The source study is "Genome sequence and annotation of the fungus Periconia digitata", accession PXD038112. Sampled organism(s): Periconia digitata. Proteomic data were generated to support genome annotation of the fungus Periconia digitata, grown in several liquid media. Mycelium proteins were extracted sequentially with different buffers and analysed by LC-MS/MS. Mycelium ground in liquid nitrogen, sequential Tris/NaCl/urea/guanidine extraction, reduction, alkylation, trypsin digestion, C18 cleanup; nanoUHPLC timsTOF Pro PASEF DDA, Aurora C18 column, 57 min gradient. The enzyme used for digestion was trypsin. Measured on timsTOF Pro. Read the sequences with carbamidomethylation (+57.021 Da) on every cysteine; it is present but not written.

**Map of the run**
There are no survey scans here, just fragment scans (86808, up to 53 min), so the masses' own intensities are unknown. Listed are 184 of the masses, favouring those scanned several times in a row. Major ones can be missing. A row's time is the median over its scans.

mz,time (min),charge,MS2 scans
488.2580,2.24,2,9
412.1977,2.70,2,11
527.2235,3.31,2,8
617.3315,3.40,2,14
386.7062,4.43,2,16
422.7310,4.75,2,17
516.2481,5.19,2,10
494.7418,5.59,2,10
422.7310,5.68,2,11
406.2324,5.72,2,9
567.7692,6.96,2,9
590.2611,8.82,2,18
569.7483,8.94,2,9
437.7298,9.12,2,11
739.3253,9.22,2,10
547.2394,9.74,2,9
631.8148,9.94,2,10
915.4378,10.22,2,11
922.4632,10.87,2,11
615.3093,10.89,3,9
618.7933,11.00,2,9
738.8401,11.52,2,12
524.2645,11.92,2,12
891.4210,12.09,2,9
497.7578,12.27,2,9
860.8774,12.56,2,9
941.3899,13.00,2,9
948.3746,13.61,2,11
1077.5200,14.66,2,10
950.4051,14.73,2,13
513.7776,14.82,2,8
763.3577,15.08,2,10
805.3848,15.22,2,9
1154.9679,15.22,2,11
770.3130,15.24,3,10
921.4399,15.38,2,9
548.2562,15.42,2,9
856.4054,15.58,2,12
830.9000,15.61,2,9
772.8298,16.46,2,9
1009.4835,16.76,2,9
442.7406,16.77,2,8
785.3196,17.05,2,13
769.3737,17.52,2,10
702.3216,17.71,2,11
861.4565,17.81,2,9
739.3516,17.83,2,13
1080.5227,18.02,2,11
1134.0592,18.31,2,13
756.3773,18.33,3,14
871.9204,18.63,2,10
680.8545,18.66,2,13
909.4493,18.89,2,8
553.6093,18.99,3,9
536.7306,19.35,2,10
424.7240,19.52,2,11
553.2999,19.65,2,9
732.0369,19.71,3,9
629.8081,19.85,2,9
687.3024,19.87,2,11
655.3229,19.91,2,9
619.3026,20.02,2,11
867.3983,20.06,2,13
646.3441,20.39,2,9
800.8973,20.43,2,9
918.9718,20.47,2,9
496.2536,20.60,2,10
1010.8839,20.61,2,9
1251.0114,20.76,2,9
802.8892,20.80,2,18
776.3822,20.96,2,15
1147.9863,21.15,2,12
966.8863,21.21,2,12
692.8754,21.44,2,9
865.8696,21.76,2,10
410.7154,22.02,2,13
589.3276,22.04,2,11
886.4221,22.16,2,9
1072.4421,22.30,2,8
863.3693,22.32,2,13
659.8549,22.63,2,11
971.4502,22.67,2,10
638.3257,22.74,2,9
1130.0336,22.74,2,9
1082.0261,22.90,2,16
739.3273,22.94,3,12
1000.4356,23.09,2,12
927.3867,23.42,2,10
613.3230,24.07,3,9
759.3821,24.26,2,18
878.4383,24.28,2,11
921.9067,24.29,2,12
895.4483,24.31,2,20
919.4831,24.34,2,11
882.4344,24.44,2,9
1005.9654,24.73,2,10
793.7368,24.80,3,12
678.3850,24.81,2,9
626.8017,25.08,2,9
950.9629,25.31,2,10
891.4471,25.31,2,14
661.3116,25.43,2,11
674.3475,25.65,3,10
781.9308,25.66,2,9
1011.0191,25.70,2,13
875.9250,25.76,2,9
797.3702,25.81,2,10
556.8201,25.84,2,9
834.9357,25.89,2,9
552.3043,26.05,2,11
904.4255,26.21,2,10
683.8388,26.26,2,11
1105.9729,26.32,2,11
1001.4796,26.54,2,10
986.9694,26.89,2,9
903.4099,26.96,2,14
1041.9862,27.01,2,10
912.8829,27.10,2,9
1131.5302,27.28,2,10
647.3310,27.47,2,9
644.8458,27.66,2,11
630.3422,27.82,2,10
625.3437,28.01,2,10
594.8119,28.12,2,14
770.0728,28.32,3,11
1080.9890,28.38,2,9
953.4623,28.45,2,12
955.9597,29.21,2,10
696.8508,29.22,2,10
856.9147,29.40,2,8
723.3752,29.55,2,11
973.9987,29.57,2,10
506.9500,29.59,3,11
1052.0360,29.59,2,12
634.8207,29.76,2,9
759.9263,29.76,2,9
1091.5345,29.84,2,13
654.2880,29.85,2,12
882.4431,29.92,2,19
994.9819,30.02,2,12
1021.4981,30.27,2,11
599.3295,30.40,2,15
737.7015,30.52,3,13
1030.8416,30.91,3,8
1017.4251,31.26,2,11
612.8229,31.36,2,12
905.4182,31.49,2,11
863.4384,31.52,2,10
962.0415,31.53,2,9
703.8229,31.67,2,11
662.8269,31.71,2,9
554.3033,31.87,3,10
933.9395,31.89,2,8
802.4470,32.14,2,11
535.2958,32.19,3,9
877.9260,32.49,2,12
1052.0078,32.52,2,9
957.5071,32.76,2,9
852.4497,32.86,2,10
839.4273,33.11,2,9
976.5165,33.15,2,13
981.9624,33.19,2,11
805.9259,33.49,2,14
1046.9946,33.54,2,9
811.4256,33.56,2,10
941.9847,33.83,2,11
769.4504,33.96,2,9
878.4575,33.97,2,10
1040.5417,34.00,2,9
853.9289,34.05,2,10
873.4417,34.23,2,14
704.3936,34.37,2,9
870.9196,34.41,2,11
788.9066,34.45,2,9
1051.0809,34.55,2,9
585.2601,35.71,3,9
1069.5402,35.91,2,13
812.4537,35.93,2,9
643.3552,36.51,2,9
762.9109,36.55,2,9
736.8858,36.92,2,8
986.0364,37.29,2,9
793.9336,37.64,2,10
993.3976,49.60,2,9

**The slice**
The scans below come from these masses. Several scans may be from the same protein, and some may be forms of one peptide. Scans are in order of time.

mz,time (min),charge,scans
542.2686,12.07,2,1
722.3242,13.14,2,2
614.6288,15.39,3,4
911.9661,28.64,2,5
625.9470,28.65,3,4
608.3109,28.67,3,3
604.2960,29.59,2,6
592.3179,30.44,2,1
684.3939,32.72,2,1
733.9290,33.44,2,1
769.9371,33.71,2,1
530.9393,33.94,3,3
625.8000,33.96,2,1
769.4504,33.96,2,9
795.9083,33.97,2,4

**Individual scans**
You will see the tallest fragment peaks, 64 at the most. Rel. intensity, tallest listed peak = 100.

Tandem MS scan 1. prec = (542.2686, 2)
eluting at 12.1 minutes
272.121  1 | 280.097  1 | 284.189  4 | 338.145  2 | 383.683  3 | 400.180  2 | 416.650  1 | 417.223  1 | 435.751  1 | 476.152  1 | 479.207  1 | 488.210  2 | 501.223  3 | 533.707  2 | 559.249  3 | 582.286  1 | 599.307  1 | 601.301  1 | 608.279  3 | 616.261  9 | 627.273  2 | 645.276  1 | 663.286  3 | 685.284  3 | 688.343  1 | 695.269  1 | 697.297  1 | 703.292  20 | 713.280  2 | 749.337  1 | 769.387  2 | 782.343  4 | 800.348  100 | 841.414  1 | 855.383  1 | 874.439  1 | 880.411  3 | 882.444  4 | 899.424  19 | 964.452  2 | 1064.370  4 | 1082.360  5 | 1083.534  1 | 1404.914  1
Fragment annotation: 488.210 [y5+] | 559.249 [y6+ +A] | 616.261 [y7+ +G] | 703.292 [y8+ +S] | 800.348 [y9+ +P] | 899.424 [y10+ +V] | 685.284 [y8-H2O+] | 782.343 [y9-H2O+] | 1083.534 [p+] | 400.180 [internal PSGAS]
Peptide: AIVPSGASTGSH
Estimated confidence: high, 99%
Lower-ranked matches: none close
Source protein: Enolase (PDIGIT_LOCUS14994, A0A9W4XRQ3)

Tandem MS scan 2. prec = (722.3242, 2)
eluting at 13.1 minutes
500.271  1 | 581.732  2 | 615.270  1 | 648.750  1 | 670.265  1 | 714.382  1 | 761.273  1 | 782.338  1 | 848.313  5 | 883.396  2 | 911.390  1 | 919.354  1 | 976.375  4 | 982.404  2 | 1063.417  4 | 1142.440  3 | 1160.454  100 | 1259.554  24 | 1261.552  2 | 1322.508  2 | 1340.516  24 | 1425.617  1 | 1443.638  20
Compared with scan 1, this peptide measures about 360.11 Da heavier. Moved by the same mass: scan 1's y5+ to 848.313 (y8+ here), y6+ to 919.354 (y9+ here), y7+ to 976.375 (y10+ here), y8+ to 1063.417 (y11+ here), y9+ to 1160.454 (y12+ here).
Fragment annotation: 848.313 [y8+] | 919.354 [y9+ +A] | 976.375 [y10+ +G] | 1063.417 [y11+ +S] | 1160.454 [y12+ +P] | 1259.554 [y13+ +V] | 1142.440 [y12-H2O+]
Peptide: AIVPSGASTGSHEAC
Estimated confidence: fairly high, 90%
Lower-ranked matches: none close
Source protein: Enolase (PDIGIT_LOCUS14994, A0A9W4XRQ3)

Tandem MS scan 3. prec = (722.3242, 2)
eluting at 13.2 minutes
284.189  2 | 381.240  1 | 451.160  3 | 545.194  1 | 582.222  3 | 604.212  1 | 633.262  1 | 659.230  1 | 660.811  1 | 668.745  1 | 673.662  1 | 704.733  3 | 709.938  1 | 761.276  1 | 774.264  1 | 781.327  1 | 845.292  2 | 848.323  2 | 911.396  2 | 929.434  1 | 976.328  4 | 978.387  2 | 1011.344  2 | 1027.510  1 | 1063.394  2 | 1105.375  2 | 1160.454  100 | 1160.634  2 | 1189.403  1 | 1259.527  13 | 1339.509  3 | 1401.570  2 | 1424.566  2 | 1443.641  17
The same precursor as scan 2 and at about the same time. The peaks in common include scan 2's y8+, y11+, y12+ and y13+.
Fragment annotation: 761.276 [y7+] | 848.323 [y8+ +S] | 1063.394 [y11+ +SGA] | 1160.454 [y12+ +P] | 1259.527 [y13+ +V] | 284.189 [b3+ +AIV] | 381.240 [b4+ +P] | 1443.641 [p+]
Peptide: AIVPSGASTGSHEAC
Estimated confidence: fairly high, 85%
Lower-ranked matches: none close
Source protein: Enolase (PDIGIT_LOCUS14994, A0A9W4XRQ3)

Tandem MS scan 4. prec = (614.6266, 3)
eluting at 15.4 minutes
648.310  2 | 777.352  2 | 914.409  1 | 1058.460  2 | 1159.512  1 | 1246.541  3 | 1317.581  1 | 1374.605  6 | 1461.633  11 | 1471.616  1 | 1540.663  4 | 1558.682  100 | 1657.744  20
Compared with scan 2, the neutral mass is about 398.22 Da heavier. Moved by the same mass: scan 2's y8+ to 1246.541 (y11+ here), y9+ to 1317.581 (y12+ here), y10+ to 1374.605 (y13+ here), y11+ to 1461.633 (y14+ here), y12+ to 1558.682 (y15+ here).
Fragment annotation: 648.310 [y5+] | 777.352 [y6+ +E] | 914.409 [y7+ +H] | 1058.460 [y9+ +GS] | 1159.512 [y10+ +T] | 1246.541 [y11+ +S] | 1317.581 [y12+ +A] | 1374.605 [y13+ +G] | 1461.633 [y14+ +S] | 1558.682 [y15+ +P] | 1657.744 [y16+ +V] | 1540.663 [y15-H2O+]
Peptide: AIVPSGASTGSHEACELR
Estimated confidence: high, 99%
Lower-ranked matches: none close
Source protein: Enolase (PDIGIT_LOCUS14994, A0A9W4XRQ3)

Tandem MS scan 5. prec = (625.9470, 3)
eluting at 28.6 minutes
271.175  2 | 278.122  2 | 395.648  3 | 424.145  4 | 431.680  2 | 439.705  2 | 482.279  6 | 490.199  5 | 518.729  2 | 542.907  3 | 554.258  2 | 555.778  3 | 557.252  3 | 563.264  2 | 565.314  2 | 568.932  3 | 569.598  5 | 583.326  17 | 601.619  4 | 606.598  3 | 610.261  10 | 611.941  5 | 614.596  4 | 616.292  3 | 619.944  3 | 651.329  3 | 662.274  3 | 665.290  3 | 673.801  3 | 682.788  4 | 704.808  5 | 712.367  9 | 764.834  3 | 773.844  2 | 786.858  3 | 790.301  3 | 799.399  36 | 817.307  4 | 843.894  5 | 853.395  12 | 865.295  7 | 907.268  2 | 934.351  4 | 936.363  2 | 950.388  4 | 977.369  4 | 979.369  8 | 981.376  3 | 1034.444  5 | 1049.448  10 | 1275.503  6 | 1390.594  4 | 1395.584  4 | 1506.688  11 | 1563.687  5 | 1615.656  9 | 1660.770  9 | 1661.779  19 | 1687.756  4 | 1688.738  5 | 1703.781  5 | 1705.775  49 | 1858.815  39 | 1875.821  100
Fragment annotation: 482.279 [y4+] | 583.326 [y5+ +T] | 712.367 [y6+ +E] | 799.399 [y7+ +S] | 565.314 [y5-H2O+] | 1275.503 [b12-H2O+] | 619.944 [p-H2O+++] | 1875.821 [p+]
Peptide: GNPTVEVDLVSETGLHR + an iron(III) ion in place of three protons (+52.911 Da) (site open)
Estimated confidence: low, 40%
Lower-ranked matches: none close
Source protein: Enolase (PDIGIT_LOCUS14994, A0A9W4XRQ3), if the peptide is right

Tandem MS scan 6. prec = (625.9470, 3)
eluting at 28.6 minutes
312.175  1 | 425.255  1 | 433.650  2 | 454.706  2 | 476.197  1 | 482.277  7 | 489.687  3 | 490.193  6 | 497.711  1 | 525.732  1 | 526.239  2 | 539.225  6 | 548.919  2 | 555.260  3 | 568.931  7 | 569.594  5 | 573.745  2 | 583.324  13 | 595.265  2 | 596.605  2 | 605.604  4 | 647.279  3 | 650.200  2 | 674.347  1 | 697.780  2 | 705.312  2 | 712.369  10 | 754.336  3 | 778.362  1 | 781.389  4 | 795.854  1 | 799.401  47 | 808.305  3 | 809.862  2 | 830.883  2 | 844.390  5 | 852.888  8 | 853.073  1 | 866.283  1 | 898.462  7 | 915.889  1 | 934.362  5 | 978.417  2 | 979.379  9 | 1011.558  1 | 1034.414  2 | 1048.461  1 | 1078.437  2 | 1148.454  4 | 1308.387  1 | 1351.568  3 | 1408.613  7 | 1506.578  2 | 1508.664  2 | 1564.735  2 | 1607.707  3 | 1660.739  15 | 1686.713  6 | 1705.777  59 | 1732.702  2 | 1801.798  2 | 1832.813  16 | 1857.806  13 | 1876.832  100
Fragment annotation: 312.175 [y2+ +HR] | 425.255 [y3+ +L] | 482.277 [y4+ +G] | 583.324 [y5+ +T] | 712.369 [y6+ +E] | 799.401 [y7+ +S] | 898.462 [y8+ +V] | 1011.558 [y9+ +L] | 1607.707 [y14+] | 852.888 [y15++ +P] | 781.389 [y7-H2O+] | 795.854 [y14-NH3++] | 1801.798 [y16-NH3+]
Peptide: GNPTVEVDLVSETGLHR plus an iron(III) ion in place of three protons (+52.911 Da), site not determined
Estimated confidence: fairly high, 90%
Lower-ranked matches: none close
Source protein: Enolase (PDIGIT_LOCUS14994, A0A9W4XRQ3)

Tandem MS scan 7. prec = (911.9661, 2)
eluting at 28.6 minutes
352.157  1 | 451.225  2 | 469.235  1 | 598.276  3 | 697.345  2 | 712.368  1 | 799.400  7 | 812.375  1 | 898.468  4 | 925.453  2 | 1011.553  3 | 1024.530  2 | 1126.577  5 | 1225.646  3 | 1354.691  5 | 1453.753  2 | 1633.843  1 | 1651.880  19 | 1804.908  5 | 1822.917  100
Compared with scan 6, this peptide measures about 52.90 Da lighter. The peaks in common include that scan's y6+, y7+, y8+ and y9+.
Fragment annotation: 712.368 [y6+] | 799.400 [y7+ +S] | 898.468 [y8+ +V] | 1011.553 [y9+ +L] | 1126.577 [y10+ +D] | 1225.646 [y11+ +V] | 1354.691 [y12+ +E] | 1453.753 [y13+ +V] | 469.235 [b5+] | 598.276 [b6+ +E] | 697.345 [b7+ +V] | 812.375 [b8+ +D] | 925.453 [b9+ +L] | 1024.530 [b10+ +V] | 1633.843 [y15-H2O+] | 352.157 [b4-H2O+] | 451.225 [b5-H2O+] | 1822.917 [p+]
Peptide: GNPTVEVDLVSETGLHR
Estimated confidence: high, 99%
Lower-ranked matches: none close
Source protein: Enolase (PDIGIT_LOCUS14994, A0A9W4XRQ3)

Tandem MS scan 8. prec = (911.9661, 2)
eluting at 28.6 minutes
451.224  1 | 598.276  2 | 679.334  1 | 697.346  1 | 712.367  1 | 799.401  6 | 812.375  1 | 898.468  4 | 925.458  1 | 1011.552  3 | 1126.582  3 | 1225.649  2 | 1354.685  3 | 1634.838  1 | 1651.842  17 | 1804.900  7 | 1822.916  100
The same precursor as scan 7 and at about the same time. Shared peaks include scan 7's b9+, y6+, y7+, y8+, y9+, y10+, y11+ and y12+.
Fragment annotation: 712.367 [y6+] | 799.401 [y7+ +S] | 898.468 [y8+ +V] | 1011.552 [y9+ +L] | 1126.582 [y10+ +D] | 1225.649 [y11+ +V] | 1354.685 [y12+ +E] | 1651.842 [y15+ +PTV] | 598.276 [b6+] | 697.346 [b7+ +V] | 812.375 [b8+ +D] | 925.458 [b9+ +L] | 1634.838 [y15-NH3+] | 451.224 [b5-H2O+] | 679.334 [b7-H2O+] | 1822.916 [p+]
Peptide: GNPTVEVDLVSETGLHR
Estimated confidence: high, 99%
Lower-ranked matches: none close
Source protein: Enolase (PDIGIT_LOCUS14994, A0A9W4XRQ3)

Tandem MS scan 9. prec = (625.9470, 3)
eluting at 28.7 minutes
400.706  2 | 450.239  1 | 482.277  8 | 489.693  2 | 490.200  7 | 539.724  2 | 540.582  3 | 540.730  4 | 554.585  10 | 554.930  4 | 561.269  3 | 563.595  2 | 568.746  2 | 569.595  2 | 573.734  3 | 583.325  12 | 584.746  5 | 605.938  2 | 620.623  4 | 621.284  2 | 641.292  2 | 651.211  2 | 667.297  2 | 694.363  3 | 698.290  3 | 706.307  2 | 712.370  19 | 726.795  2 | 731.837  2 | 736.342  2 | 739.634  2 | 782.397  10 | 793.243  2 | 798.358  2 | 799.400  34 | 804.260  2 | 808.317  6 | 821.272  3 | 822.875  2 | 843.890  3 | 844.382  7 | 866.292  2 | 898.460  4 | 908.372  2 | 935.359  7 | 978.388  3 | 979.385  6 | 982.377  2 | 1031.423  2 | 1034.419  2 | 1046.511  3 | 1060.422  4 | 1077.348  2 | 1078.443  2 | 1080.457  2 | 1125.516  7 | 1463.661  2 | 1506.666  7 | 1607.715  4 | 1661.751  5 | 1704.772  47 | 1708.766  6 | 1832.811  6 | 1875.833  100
Same precursor as scan 6 and at about the same time. A modification may sit on another residue here, which would move the fragments between the two sites. Recurring here: scan 6's y4+, y5+, y6+, y7+, y8+ and y14+.
Fragment annotation: 482.277 [y4+] | 583.325 [y5+ +T] | 712.370 [y6+ +E] | 799.400 [y7+ +S] | 898.460 [y8+ +V] | 1506.666 [y13+] | 1607.715 [y14+ +T] | 1704.772 [y15+ +P] | 978.388 [b9+] | 694.363 [y6-H2O+] | 843.890 [y15-H2O++] | 844.382 [y15-NH3++] | 1060.422 [b10-NH3+] | 1875.833 [p+]
Peptide: GNPTVEVDLVSETGLHR, carrying an iron(III) ion in place of three protons (+52.911 Da) at an undetermined site
Estimated confidence: fairly high, 90%
Lower-ranked matches: none close
Source protein: Enolase (PDIGIT_LOCUS14994, A0A9W4XRQ3)

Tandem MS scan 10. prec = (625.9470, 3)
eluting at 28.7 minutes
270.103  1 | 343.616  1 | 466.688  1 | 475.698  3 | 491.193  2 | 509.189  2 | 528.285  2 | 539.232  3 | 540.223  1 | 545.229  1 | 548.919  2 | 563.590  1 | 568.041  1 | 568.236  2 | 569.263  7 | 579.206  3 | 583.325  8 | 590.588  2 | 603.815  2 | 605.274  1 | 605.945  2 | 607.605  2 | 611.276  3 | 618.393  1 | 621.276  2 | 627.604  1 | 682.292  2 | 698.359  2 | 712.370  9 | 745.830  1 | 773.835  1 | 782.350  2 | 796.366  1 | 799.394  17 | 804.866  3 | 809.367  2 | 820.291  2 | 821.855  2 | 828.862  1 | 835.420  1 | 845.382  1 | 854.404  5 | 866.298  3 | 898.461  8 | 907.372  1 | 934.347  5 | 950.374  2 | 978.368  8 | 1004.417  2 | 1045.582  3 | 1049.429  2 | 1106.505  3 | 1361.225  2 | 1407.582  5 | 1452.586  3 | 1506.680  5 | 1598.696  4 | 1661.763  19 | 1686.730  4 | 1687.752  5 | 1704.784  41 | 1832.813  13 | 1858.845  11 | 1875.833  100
Fragment annotation: 583.325 [y5+] | 712.370 [y6+ +E] | 799.394 [y7+ +S] | 898.461 [y8+ +V] | 1407.582 [y12+] | 1506.680 [y13+ +V] | 1704.784 [y15+ +PT] | 978.368 [b9+] | 1686.730 [y15-H2O+] | 1687.752 [y15-NH3+] | 950.374 [a9+] | 1875.833 [p+]
Peptide: GNPTVEVDLVSETGLHR plus an iron(III) ion in place of three protons (+52.911 Da), site not determined
Estimated confidence: low, 40%
Lower-ranked matches: none close
Source protein: Enolase (PDIGIT_LOCUS14994, A0A9W4XRQ3), if the peptide is right

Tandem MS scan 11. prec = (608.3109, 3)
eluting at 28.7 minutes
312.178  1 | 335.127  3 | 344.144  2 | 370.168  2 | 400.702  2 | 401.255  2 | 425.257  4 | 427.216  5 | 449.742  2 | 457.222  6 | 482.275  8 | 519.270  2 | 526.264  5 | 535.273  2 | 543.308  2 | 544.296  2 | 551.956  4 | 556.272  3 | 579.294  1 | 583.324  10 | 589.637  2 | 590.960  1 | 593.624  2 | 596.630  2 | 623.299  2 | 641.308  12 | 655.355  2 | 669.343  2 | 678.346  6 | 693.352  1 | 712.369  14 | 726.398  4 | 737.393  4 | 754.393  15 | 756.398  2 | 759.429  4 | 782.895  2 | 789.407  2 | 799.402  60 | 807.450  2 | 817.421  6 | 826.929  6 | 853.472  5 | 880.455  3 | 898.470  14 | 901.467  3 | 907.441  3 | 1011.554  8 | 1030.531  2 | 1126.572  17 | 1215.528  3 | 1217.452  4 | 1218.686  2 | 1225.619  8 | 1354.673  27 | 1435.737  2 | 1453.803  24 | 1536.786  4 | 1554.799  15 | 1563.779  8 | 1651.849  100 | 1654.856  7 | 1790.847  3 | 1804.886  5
Same neutral mass as scan 7, at another charge and at about the same time. Recurring here: scan 7's y6+, y7+, y8+, y9+, y10+, y11+ and y12+.
Fragment annotation: 312.178 [y2+ +HR] | 425.257 [y3+ +L] | 482.275 [y4+ +G] | 583.324 [y5+ +T] | 712.369 [y6+ +E] | 799.402 [y7+ +S] | 898.470 [y8+ +V] | 449.742 [y8++] | 1011.554 [y9+ +L] | 1126.572 [y10+ +D] | 1225.619 [y11+ +V] | 1354.673 [y12+ +E] | 1554.799 [y14+ +TV] | 1651.849 [y15+ +P] | 370.168 [b4+] | 880.455 [y8-H2O+] | 669.343 [y12-NH3++] | 1435.737 [y13-H2O+] | 1536.786 [y14-H2O+] | 817.421 [y15-H2O++] | 907.441 [b9-H2O+] | 344.144 [internal EVD] | 427.216 [internal PTVE] | 457.222 [internal EVDL] | 641.308 [internal PTVEVD]
Peptide: GNPTVEVDLVSETGLHR
Estimated confidence: high, 99%
Lower-ranked matches: none close
Source protein: Enolase (PDIGIT_LOCUS14994, A0A9W4XRQ3)

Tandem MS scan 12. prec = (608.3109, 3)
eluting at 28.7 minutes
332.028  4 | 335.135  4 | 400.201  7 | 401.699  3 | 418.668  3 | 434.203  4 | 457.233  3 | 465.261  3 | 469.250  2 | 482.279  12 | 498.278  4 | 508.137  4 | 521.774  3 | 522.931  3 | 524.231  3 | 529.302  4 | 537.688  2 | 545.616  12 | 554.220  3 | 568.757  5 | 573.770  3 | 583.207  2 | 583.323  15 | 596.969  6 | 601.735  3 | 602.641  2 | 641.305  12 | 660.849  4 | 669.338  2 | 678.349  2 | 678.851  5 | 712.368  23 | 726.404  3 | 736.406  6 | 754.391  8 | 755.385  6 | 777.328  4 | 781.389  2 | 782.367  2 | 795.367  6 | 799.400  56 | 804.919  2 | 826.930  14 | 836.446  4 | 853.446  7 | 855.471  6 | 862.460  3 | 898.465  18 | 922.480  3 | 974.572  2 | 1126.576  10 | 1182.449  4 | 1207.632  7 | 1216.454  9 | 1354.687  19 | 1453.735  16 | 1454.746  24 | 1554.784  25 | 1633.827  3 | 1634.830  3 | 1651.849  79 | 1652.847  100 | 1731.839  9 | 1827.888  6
The same precursor as scan 11 and at about the same time. The peaks in common include scan 11's y5+, y6+, y7+, y8+, y10+, y12+, y14+ and y15+.
Fragment annotation: 482.279 [y4+] | 583.323 [y5+ +T] | 712.368 [y6+ +E] | 799.400 [y7+ +S] | 400.201 [y7++] | 898.465 [y8+ +V] | 1126.576 [y10+ +DL] | 1354.687 [y12+ +EV] | 1453.735 [y13+ +V] | 1554.784 [y14+ +T] | 1651.849 [y15+ +P] | 781.389 [y7-H2O+] | 782.367 [y7-NH3+] | 1207.632 [y11-H2O+] | 669.338 [y12-NH3++] | 1633.827 [y15-H2O+] | 1634.830 [y15-NH3+] | 602.641 [p-NH3+++] | 641.305 [internal PTVEVD] | 1454.746 [y13+ M+1] | 1652.847 [y15+ M+1]
Peptide: GNPTVEVDLVSETGLHR
Estimated confidence: high, 99%
Lower-ranked matches: none close
Source protein: Enolase (PDIGIT_LOCUS14994, A0A9W4XRQ3)

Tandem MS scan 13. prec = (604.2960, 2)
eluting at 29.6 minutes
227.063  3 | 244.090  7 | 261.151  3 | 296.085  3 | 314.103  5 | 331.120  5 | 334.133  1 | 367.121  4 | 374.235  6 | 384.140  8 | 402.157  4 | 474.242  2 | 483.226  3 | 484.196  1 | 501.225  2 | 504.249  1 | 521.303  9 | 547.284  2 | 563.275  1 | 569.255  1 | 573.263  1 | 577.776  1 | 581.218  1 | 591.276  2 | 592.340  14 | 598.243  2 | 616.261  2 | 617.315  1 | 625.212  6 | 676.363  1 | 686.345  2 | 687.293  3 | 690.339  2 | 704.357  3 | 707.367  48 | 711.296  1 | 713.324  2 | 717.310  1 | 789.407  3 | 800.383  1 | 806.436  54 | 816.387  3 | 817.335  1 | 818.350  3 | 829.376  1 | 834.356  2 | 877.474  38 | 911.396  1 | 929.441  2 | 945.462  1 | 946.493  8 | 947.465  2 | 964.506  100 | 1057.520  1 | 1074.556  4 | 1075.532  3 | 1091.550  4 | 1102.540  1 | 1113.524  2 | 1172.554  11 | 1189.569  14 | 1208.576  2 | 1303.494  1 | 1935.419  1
Fragment annotation: 261.151 [y2+ +NK] | 374.235 [y3+ +L] | 521.303 [y4+ +F] | 592.340 [y5+ +A] | 707.367 [y6+ +D] | 806.436 [y7+ +V] | 877.474 [y8+ +A] | 964.506 [y9+ +S] | 244.090 [b2+ +DQ] | 331.120 [b3+ +S] | 402.157 [b4+ +A] | 501.225 [b5+ +V] | 616.261 [b6+ +D] | 687.293 [b7+ +A] | 834.356 [b8+ +F] | 690.339 [y6-NH3+] | 789.407 [y7-NH3+] | 946.493 [y9-H2O+] | 947.465 [y9-NH3+] | 474.242 [y9-NH3++] | 1074.556 [y10-H2O+] | 1075.532 [y10-NH3+] | 227.063 [b2-NH3+] | 314.103 [b3-NH3+] | 483.226 [b5-H2O+] | 484.196 [b5-NH3+] | 598.243 [b6-H2O+] | 817.335 [b8-NH3+] | 929.441 [b9-H2O+]
Peptide: DQSAVDAFLNK
Estimated confidence: high, 99%
Lower-ranked matches: none close
Source protein: Enolase (PDIGIT_LOCUS14994, A0A9W4XRQ3)

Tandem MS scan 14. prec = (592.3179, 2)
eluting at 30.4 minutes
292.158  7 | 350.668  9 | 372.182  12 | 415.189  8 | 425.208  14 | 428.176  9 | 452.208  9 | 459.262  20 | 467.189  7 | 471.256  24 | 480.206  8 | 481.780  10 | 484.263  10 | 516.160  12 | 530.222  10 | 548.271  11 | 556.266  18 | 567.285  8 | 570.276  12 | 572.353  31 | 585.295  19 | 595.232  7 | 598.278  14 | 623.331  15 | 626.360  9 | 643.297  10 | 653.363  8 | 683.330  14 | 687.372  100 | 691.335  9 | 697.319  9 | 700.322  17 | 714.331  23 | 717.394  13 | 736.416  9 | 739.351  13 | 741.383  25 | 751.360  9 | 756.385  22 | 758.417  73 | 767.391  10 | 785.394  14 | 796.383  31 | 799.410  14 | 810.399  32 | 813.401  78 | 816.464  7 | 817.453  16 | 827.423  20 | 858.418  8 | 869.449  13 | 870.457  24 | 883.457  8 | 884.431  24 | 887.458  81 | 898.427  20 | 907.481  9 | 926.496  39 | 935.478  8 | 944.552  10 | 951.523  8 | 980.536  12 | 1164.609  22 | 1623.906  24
Fragment annotation: 372.182 [b4+] | 471.256 [b5+ +V] | 585.295 [b6+ +N] | 700.322 [b7+ +D] | 813.401 [b8+ +I] | 926.496 [b9+ +I] | 567.285 [b6-H2O+] | 796.383 [b8-NH3+]
Peptide: AVSNVNDIIAPA
Estimated confidence: high, 98%
Lower-ranked matches: none close
Source protein: Enolase (PDIGIT_LOCUS14994, A0A9W4XRQ3)

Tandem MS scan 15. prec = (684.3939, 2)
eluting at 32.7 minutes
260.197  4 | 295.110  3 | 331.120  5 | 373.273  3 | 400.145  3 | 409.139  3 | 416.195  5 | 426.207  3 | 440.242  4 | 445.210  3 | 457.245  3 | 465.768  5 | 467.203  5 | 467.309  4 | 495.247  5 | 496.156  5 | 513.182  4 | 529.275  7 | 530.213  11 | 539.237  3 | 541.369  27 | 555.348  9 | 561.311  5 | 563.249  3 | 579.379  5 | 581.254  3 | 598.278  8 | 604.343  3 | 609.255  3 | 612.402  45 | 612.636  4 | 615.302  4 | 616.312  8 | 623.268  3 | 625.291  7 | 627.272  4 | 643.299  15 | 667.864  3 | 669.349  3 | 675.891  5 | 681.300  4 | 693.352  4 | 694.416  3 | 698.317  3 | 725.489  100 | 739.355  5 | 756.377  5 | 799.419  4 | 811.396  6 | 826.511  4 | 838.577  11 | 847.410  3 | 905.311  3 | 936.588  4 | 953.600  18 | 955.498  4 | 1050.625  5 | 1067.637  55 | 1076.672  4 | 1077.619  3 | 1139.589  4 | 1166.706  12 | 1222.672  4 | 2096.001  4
Fragment annotation: 260.197 [y2+ +IK] | 373.273 [y3+ +L] | 541.369 [y5+ +PA] | 612.402 [y6+ +A] | 725.489 [y7+ +I] | 838.577 [y8+ +I] | 953.600 [y9+ +D] | 1067.637 [y10+ +N] | 1166.706 [y11+ +V] | 530.213 [b5+] | 643.299 [b6+ +I] | 756.377 [b7+ +I] | 936.588 [y9-NH3+] | 1050.625 [y10-NH3+] | 513.182 [b5-NH3+] | 625.291 [b6-H2O+] | 739.355 [b7-NH3+] | 615.302 [a6+] | 675.891 [p-NH3++]
Peptide: SNVNDIIAPALIK
Estimated confidence: high, 99%
Lower-ranked matches: none close
Source protein: Enolase (PDIGIT_LOCUS14994, A0A9W4XRQ3)

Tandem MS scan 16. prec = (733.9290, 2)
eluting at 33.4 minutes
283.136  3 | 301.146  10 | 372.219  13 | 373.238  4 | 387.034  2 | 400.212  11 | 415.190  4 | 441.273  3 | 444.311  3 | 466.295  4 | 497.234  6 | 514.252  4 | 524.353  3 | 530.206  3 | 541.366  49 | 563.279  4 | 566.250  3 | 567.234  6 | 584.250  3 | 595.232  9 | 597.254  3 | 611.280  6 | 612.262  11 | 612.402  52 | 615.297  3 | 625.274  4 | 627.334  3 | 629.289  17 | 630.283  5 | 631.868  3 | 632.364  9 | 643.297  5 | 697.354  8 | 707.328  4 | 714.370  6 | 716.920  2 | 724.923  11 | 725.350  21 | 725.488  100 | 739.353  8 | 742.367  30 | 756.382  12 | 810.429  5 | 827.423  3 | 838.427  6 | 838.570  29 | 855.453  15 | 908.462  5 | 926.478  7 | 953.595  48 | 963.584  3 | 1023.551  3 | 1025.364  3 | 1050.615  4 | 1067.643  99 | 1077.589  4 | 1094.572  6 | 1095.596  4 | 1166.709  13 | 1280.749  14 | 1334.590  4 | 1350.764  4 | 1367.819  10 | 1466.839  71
Relative to scan 15, this peptide measures about 99.07 Da heavier. Recurring here: scan 15's y5+, y6+, y7+, y8+, y9+, y10+ and y11+. Shifted by that mass: scan 15's b5+ to 629.289 (b6+ here), b6+ to 742.367 (b7+ here), b7+ to 855.453 (b8+ here).
Fragment annotation: 444.311 [y4+] | 541.366 [y5+ +P] | 612.402 [y6+ +A] | 725.488 [y7+ +I] | 838.570 [y8+ +I] | 953.595 [y9+ +D] | 1067.643 [y10+ +N] | 1166.709 [y11+ +V] | 1280.749 [y12+ +N] | 301.146 [b3+ +VSN] | 400.212 [b4+ +V] | 514.252 [b5+ +N] | 629.289 [b6+ +D] | 742.367 [b7+ +I] | 855.453 [b8+ +I] | 926.478 [b9+ +A] | 1023.551 [b10+ +P] | 1094.572 [b11+ +A] | 1050.615 [y10-NH3+] | 631.868 [y12-H2O++] | 632.364 [y12-NH3++] | 1350.764 [y13-NH3+] | 283.136 [b3-H2O+] | 497.234 [b5-NH3+] | 611.280 [b6-H2O+] | 612.262 [b6-NH3+] | 725.350 [b7-NH3+] | 838.427 [b8-NH3+] | 908.462 [b9-H2O+] | 372.219 [a4+] | 714.370 [a7+] | 724.923 [p-H2O++] | 1466.839 [p+] | 415.190 [internal SNVN]
Peptide: VSNVNDIIAPALIK
Estimated confidence: high, 99%
Lower-ranked matches: none close
Source protein: Enolase (PDIGIT_LOCUS14994, A0A9W4XRQ3)

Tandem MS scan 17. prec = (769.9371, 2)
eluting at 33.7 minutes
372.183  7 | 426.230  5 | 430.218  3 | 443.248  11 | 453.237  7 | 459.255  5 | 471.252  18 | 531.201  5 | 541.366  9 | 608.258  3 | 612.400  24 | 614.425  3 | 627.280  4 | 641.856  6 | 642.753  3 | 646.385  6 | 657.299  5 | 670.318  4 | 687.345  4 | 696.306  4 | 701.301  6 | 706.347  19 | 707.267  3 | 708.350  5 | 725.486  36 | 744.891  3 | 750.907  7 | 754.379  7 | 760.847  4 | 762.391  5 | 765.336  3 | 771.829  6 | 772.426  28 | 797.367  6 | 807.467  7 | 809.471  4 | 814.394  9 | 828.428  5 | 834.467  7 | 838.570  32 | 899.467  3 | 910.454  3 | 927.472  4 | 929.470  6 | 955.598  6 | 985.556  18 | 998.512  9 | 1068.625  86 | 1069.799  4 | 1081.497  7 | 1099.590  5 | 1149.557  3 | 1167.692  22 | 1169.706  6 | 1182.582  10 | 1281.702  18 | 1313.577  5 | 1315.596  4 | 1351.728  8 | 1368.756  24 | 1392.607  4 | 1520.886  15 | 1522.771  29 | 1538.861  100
Against scan 16, this peptide measures about 72.02 Da heavier. The peaks in common include that scan's y5+, y6+, y7+ and y8+. Shifted by that mass: that scan's b6+ to 701.301 (b7+ here), b7+ to 814.394 (b8+ here), b8+ to 927.472 (b9+ here), b9+ to 998.512 (b10+ here).
Fragment annotation: 541.366 [y5+] | 612.400 [y6+ +A] | 725.486 [y7+ +I] | 838.570 [y8+ +I] | 1068.625 [y10+ +N[Deamidated]D] | 1167.692 [y11+ +V] | 1368.756 [y13+ +SN] | 372.183 [b4+] | 471.252 [b5+ +V] | 701.301 [b7+ +N[Deamidated]D] | 814.394 [b8+ +I] | 927.472 [b9+ +I] | 998.512 [b10+ +A] | 1351.728 [y13-NH3+] | 453.237 [b5-H2O+] | 797.367 [b8-NH3+] | 910.454 [b9-NH3+] | 1149.557 [b12-NH3+] | 1538.861 [p+]
Peptide: AVSNVN[Deamidated]DIIAPALIK
Estimated confidence: high, 98%
Lower-ranked matches: none close
Source protein: Enolase (PDIGIT_LOCUS14994, A0A9W4XRQ3)

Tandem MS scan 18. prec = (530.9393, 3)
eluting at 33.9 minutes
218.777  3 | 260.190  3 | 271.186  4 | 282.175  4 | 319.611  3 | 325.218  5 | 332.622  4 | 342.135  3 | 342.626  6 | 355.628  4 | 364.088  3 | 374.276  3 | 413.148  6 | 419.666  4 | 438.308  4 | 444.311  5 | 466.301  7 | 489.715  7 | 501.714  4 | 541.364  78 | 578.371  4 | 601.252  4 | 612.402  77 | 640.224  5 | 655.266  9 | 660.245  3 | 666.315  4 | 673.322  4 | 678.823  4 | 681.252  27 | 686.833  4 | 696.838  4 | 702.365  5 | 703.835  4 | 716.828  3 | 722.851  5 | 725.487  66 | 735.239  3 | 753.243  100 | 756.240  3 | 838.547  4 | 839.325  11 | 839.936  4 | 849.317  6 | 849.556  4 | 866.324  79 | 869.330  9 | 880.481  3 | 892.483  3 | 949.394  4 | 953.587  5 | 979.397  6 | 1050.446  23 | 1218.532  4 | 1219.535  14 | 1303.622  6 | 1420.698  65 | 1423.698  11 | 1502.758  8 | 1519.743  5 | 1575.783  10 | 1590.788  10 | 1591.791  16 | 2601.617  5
Relative to scan 17, the neutral mass is about 51.94 Da heavier. The peaks in common include scan 17's y5+, y6+ and y7+. Moved by the same mass: scan 17's b7+ to 753.243, b8+ to 866.324, b9+ to 979.397, b10+ to 1050.446, y13+ to 1420.698.
Fragment annotation: 260.190 [y2+ +IK] | 444.311 [y4+ +AL] | 541.364 [y5+ +P] | 271.186 [y5++] | 612.402 [y6+ +A] | 725.487 [y7+ +I] | 1420.698 [y13+] | 1519.743 [y14+ +V] | 753.243 [b7+] | 866.324 [b8+ +I] | 979.397 [b9+ +I] | 1050.446 [b10+ +A] | 1218.532 [b12+ +PA] | 1502.758 [y14-NH3+] | 735.239 [b7-H2O+] | 1590.788 [p+] | 1591.791 [p+ M+1]
Peptide: AVSNVNDIIAPALIK plus an iron(III) ion in place of three protons (+52.911 Da), site not determined
Estimated confidence: fairly high, 90%
Lower-ranked matches: none close
Source protein: Enolase (PDIGIT_LOCUS14994, A0A9W4XRQ3)

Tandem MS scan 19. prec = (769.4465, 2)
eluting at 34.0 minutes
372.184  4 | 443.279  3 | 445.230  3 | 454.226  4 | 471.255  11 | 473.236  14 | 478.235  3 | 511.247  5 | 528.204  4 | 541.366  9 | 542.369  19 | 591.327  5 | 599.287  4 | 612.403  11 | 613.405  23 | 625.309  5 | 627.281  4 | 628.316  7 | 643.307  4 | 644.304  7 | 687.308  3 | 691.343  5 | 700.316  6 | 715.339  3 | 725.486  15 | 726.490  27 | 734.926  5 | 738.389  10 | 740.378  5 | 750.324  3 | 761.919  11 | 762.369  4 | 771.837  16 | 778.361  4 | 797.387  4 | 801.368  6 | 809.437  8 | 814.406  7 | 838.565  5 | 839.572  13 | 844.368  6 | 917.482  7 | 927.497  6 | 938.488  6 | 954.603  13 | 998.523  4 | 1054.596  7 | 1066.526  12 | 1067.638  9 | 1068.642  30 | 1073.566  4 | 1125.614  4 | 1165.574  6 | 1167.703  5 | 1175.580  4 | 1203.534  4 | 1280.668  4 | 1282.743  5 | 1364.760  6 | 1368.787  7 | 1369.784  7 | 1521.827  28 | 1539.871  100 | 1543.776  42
Relative to scan 17, the neutral mass is about 0.98 Da lighter. Shared peaks include scan 17's b4+, b5+, y5+, y6+, y7+ and y8+. Moved by the same mass: scan 17's b7+ to 700.316, y10+ to 1067.638.
Fragment annotation: 541.366 [y5+] | 612.403 [y6+ +A] | 725.486 [y7+ +I] | 838.565 [y8+ +I] | 1067.638 [y10+ +ND] | 372.184 [b4+] | 471.255 [b5+ +V] | 700.316 [b7+ +ND] | 454.226 [b5-NH3+]
Peptide: AVSNVNDIIAPALIK
Estimated confidence: fairly high, 90%
Lower-ranked matches: none close
Source protein: Enolase (PDIGIT_LOCUS14994, A0A9W4XRQ3)
Further peaks fit a co-eluting peptide: SATNVEQAFLTMAR, 2+, precursor 769.88. Ions: 591.327 [y5+] | 738.389 [y6+] | 801.368 [b8+] | 1066.526 [y9+]

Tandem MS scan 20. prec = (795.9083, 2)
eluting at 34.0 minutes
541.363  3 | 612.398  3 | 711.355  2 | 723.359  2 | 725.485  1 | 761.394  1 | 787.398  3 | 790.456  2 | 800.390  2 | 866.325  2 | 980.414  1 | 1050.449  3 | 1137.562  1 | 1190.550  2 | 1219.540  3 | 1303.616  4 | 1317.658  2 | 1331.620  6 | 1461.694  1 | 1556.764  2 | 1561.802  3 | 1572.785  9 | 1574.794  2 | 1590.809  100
Fragment annotation: 541.363 [y5+] | 612.398 [y6+ +A] | 725.485 [y7+ +I] | 866.325 [b8+] | 1050.449 [b10+ +IA] | 1331.620 [b13+ +PAL] | 1303.616 [a13+] | 787.398 [p-NH3++] | 1590.809 [p+]
Peptide: AVSNVNDIIAPALIK plus an iron(III) ion in place of three protons (+52.911 Da), site not determined
Estimated confidence: low, 40%
Lower-ranked matches: none close
Source protein: Enolase (PDIGIT_LOCUS14994, A0A9W4XRQ3), if the peptide is right

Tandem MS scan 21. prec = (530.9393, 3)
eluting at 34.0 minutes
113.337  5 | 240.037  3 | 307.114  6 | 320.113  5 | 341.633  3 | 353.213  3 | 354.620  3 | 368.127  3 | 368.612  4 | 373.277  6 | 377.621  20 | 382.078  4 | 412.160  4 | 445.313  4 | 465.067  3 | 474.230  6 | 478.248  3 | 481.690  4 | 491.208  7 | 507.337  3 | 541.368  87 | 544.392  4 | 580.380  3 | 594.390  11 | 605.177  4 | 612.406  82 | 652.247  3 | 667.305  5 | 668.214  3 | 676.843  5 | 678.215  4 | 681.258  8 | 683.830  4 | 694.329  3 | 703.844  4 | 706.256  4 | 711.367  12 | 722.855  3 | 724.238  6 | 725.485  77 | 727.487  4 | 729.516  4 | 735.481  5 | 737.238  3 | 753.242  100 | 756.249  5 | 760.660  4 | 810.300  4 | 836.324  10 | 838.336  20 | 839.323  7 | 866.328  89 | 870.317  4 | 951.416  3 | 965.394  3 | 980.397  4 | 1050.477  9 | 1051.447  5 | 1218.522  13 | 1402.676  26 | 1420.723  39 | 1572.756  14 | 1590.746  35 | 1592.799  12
Fragment annotation: 373.277 [y3+ +LIK] | 541.368 [y5+ +PA] | 612.406 [y6+ +A] | 725.485 [y7+ +I] | 1420.723 [y13+] | 753.242 [b7+] | 866.328 [b8+ +I] | 1218.522 [b12+] | 1402.676 [y13-H2O+]
Peptide: AVSNVNDIIAPALIK and an iron(III) ion in place of three protons (+52.911 Da), position not fixed by the fragments
Estimated confidence: low, 40%
Lower-ranked matches: none close
Source protein: Enolase (PDIGIT_LOCUS14994, A0A9W4XRQ3), if the peptide is right

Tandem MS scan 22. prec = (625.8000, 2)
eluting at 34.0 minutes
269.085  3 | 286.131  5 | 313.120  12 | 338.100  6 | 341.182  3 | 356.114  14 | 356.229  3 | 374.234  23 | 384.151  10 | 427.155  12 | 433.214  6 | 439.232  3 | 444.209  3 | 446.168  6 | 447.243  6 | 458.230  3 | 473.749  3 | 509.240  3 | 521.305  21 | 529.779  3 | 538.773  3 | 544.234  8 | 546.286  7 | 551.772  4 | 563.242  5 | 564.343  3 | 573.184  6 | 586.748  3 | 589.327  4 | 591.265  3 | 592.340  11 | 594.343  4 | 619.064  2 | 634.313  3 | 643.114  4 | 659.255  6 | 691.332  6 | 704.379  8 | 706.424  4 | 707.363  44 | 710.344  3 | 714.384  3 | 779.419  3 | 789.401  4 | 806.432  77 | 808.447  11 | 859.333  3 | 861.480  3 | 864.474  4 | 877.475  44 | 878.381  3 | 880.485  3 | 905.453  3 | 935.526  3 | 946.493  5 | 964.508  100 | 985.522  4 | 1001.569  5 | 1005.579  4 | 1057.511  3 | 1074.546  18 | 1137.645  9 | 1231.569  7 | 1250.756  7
Relative to scan 13, this peptide measures about 43.01 Da heavier. Recurring here: that scan's y3+, y4+, y5+, y6+, y7+, y8+ and y9+. Moved by the same mass: scan 13's b5+ to 544.234, b6+ to 659.255.
Fragment annotation: 374.234 [y3+ +LNK] | 521.305 [y4+ +F] | 592.340 [y5+ +A] | 707.363 [y6+ +D] | 806.432 [y7+ +V] | 877.475 [y8+ +A] | 439.232 [y8++] | 964.508 [y9+ +S] | 544.234 [b5+] | 659.255 [b6+ +D] | 356.229 [y3-H2O+] | 789.401 [y7-NH3+] | 946.493 [y9-H2O+] | 473.749 [y9-H2O++] | 1074.546 [y10-H2O+] | 269.085 [b2-H2O+] | 356.114 [b3-H2O+] | 427.155 [b4-H2O+]
Peptide: [Carbamyl]-DQSAVDAFLNK
Estimated confidence: fairly high, 85%
Lower-ranked matches: none close
Source protein: Enolase (PDIGIT_LOCUS14994, A0A9W4XRQ3)

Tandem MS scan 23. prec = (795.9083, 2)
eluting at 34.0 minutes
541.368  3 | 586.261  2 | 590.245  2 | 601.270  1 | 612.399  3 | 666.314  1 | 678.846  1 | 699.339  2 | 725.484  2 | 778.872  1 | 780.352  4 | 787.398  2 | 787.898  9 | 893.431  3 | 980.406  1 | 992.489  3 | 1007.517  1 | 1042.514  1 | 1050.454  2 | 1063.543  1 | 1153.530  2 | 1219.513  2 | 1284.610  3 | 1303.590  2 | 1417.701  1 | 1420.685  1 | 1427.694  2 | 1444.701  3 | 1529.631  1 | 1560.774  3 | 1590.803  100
Fragment annotation: 541.368 [y5+] | 612.399 [y6+ +A] | 725.484 [y7+ +I] | 1420.685 [y13+] | 1050.454 [b10+] | 1444.701 [b14+] | 1427.694 [b14-NH3+] | 787.398 [p-NH3++] | 1590.803 [p+]
Peptide: AVSNVNDIIAPALIK with an iron(III) ion in place of three protons (+52.911 Da); the site is not settled
Estimated confidence: low, 40%
Lower-ranked matches: none close
Source protein: Enolase (PDIGIT_LOCUS14994, A0A9W4XRQ3), if the peptide is right

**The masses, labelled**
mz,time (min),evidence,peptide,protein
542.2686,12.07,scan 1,AIVPSGASTGSH,Enolase (A0A9W4XRQ3)
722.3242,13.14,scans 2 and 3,AIVPSGASTGSHEAC,Enolase (A0A9W4XRQ3)
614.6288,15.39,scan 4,AIVPSGASTGSHEACELR,Enolase (A0A9W4XRQ3)
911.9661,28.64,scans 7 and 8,GNPTVEVDLVSETGLHR,Enolase (A0A9W4XRQ3)
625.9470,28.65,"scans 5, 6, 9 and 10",GNPTVEVDLVSETGLHR with an iron(III) ion in place of three protons (+52.911 Da) (unlocalised),Enolase (A0A9W4XRQ3)
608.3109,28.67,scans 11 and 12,GNPTVEVDLVSETGLHR,Enolase (A0A9W4XRQ3)
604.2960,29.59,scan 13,DQSAVDAFLNK,Enolase (A0A9W4XRQ3)
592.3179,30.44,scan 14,AVSNVNDIIAPA,Enolase (A0A9W4XRQ3)
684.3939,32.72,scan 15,SNVNDIIAPALIK,Enolase (A0A9W4XRQ3)
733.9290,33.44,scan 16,VSNVNDIIAPALIK,Enolase (A0A9W4XRQ3)
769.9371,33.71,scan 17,AVSNVN[Deamidated]DIIAPALIK,Enolase (A0A9W4XRQ3)
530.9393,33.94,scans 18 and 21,AVSNVNDIIAPALIK with an iron(III) ion in place of three protons (+52.911 Da) (unlocalised),Enolase (A0A9W4XRQ3)
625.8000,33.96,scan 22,[Carbamyl]-DQSAVDAFLNK,Enolase (A0A9W4XRQ3)
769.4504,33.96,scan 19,AVSNVNDIIAPALIK,Enolase (A0A9W4XRQ3)
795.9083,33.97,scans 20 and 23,AVSNVNDIIAPALIK with an iron(III) ion in place of three protons (+52.911 Da); the site is not settled (only a guess),"Enolase (A0A9W4XRQ3), if the peptide is right"

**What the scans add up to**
- Scans 1, 2, 3, 4, 6, 7, 8, 9, 11, 12, 13, 14, 15, 16, 17, 18, 19 and 22: 9 peptides of Enolase (PDIGIT_LOCUS14994, A0A9W4XRQ3). These scans cover residues 16-50, 65-79 and 86-96 of its 438 residues. Scans 5, 10, 20, 21 and 23 may belong here too.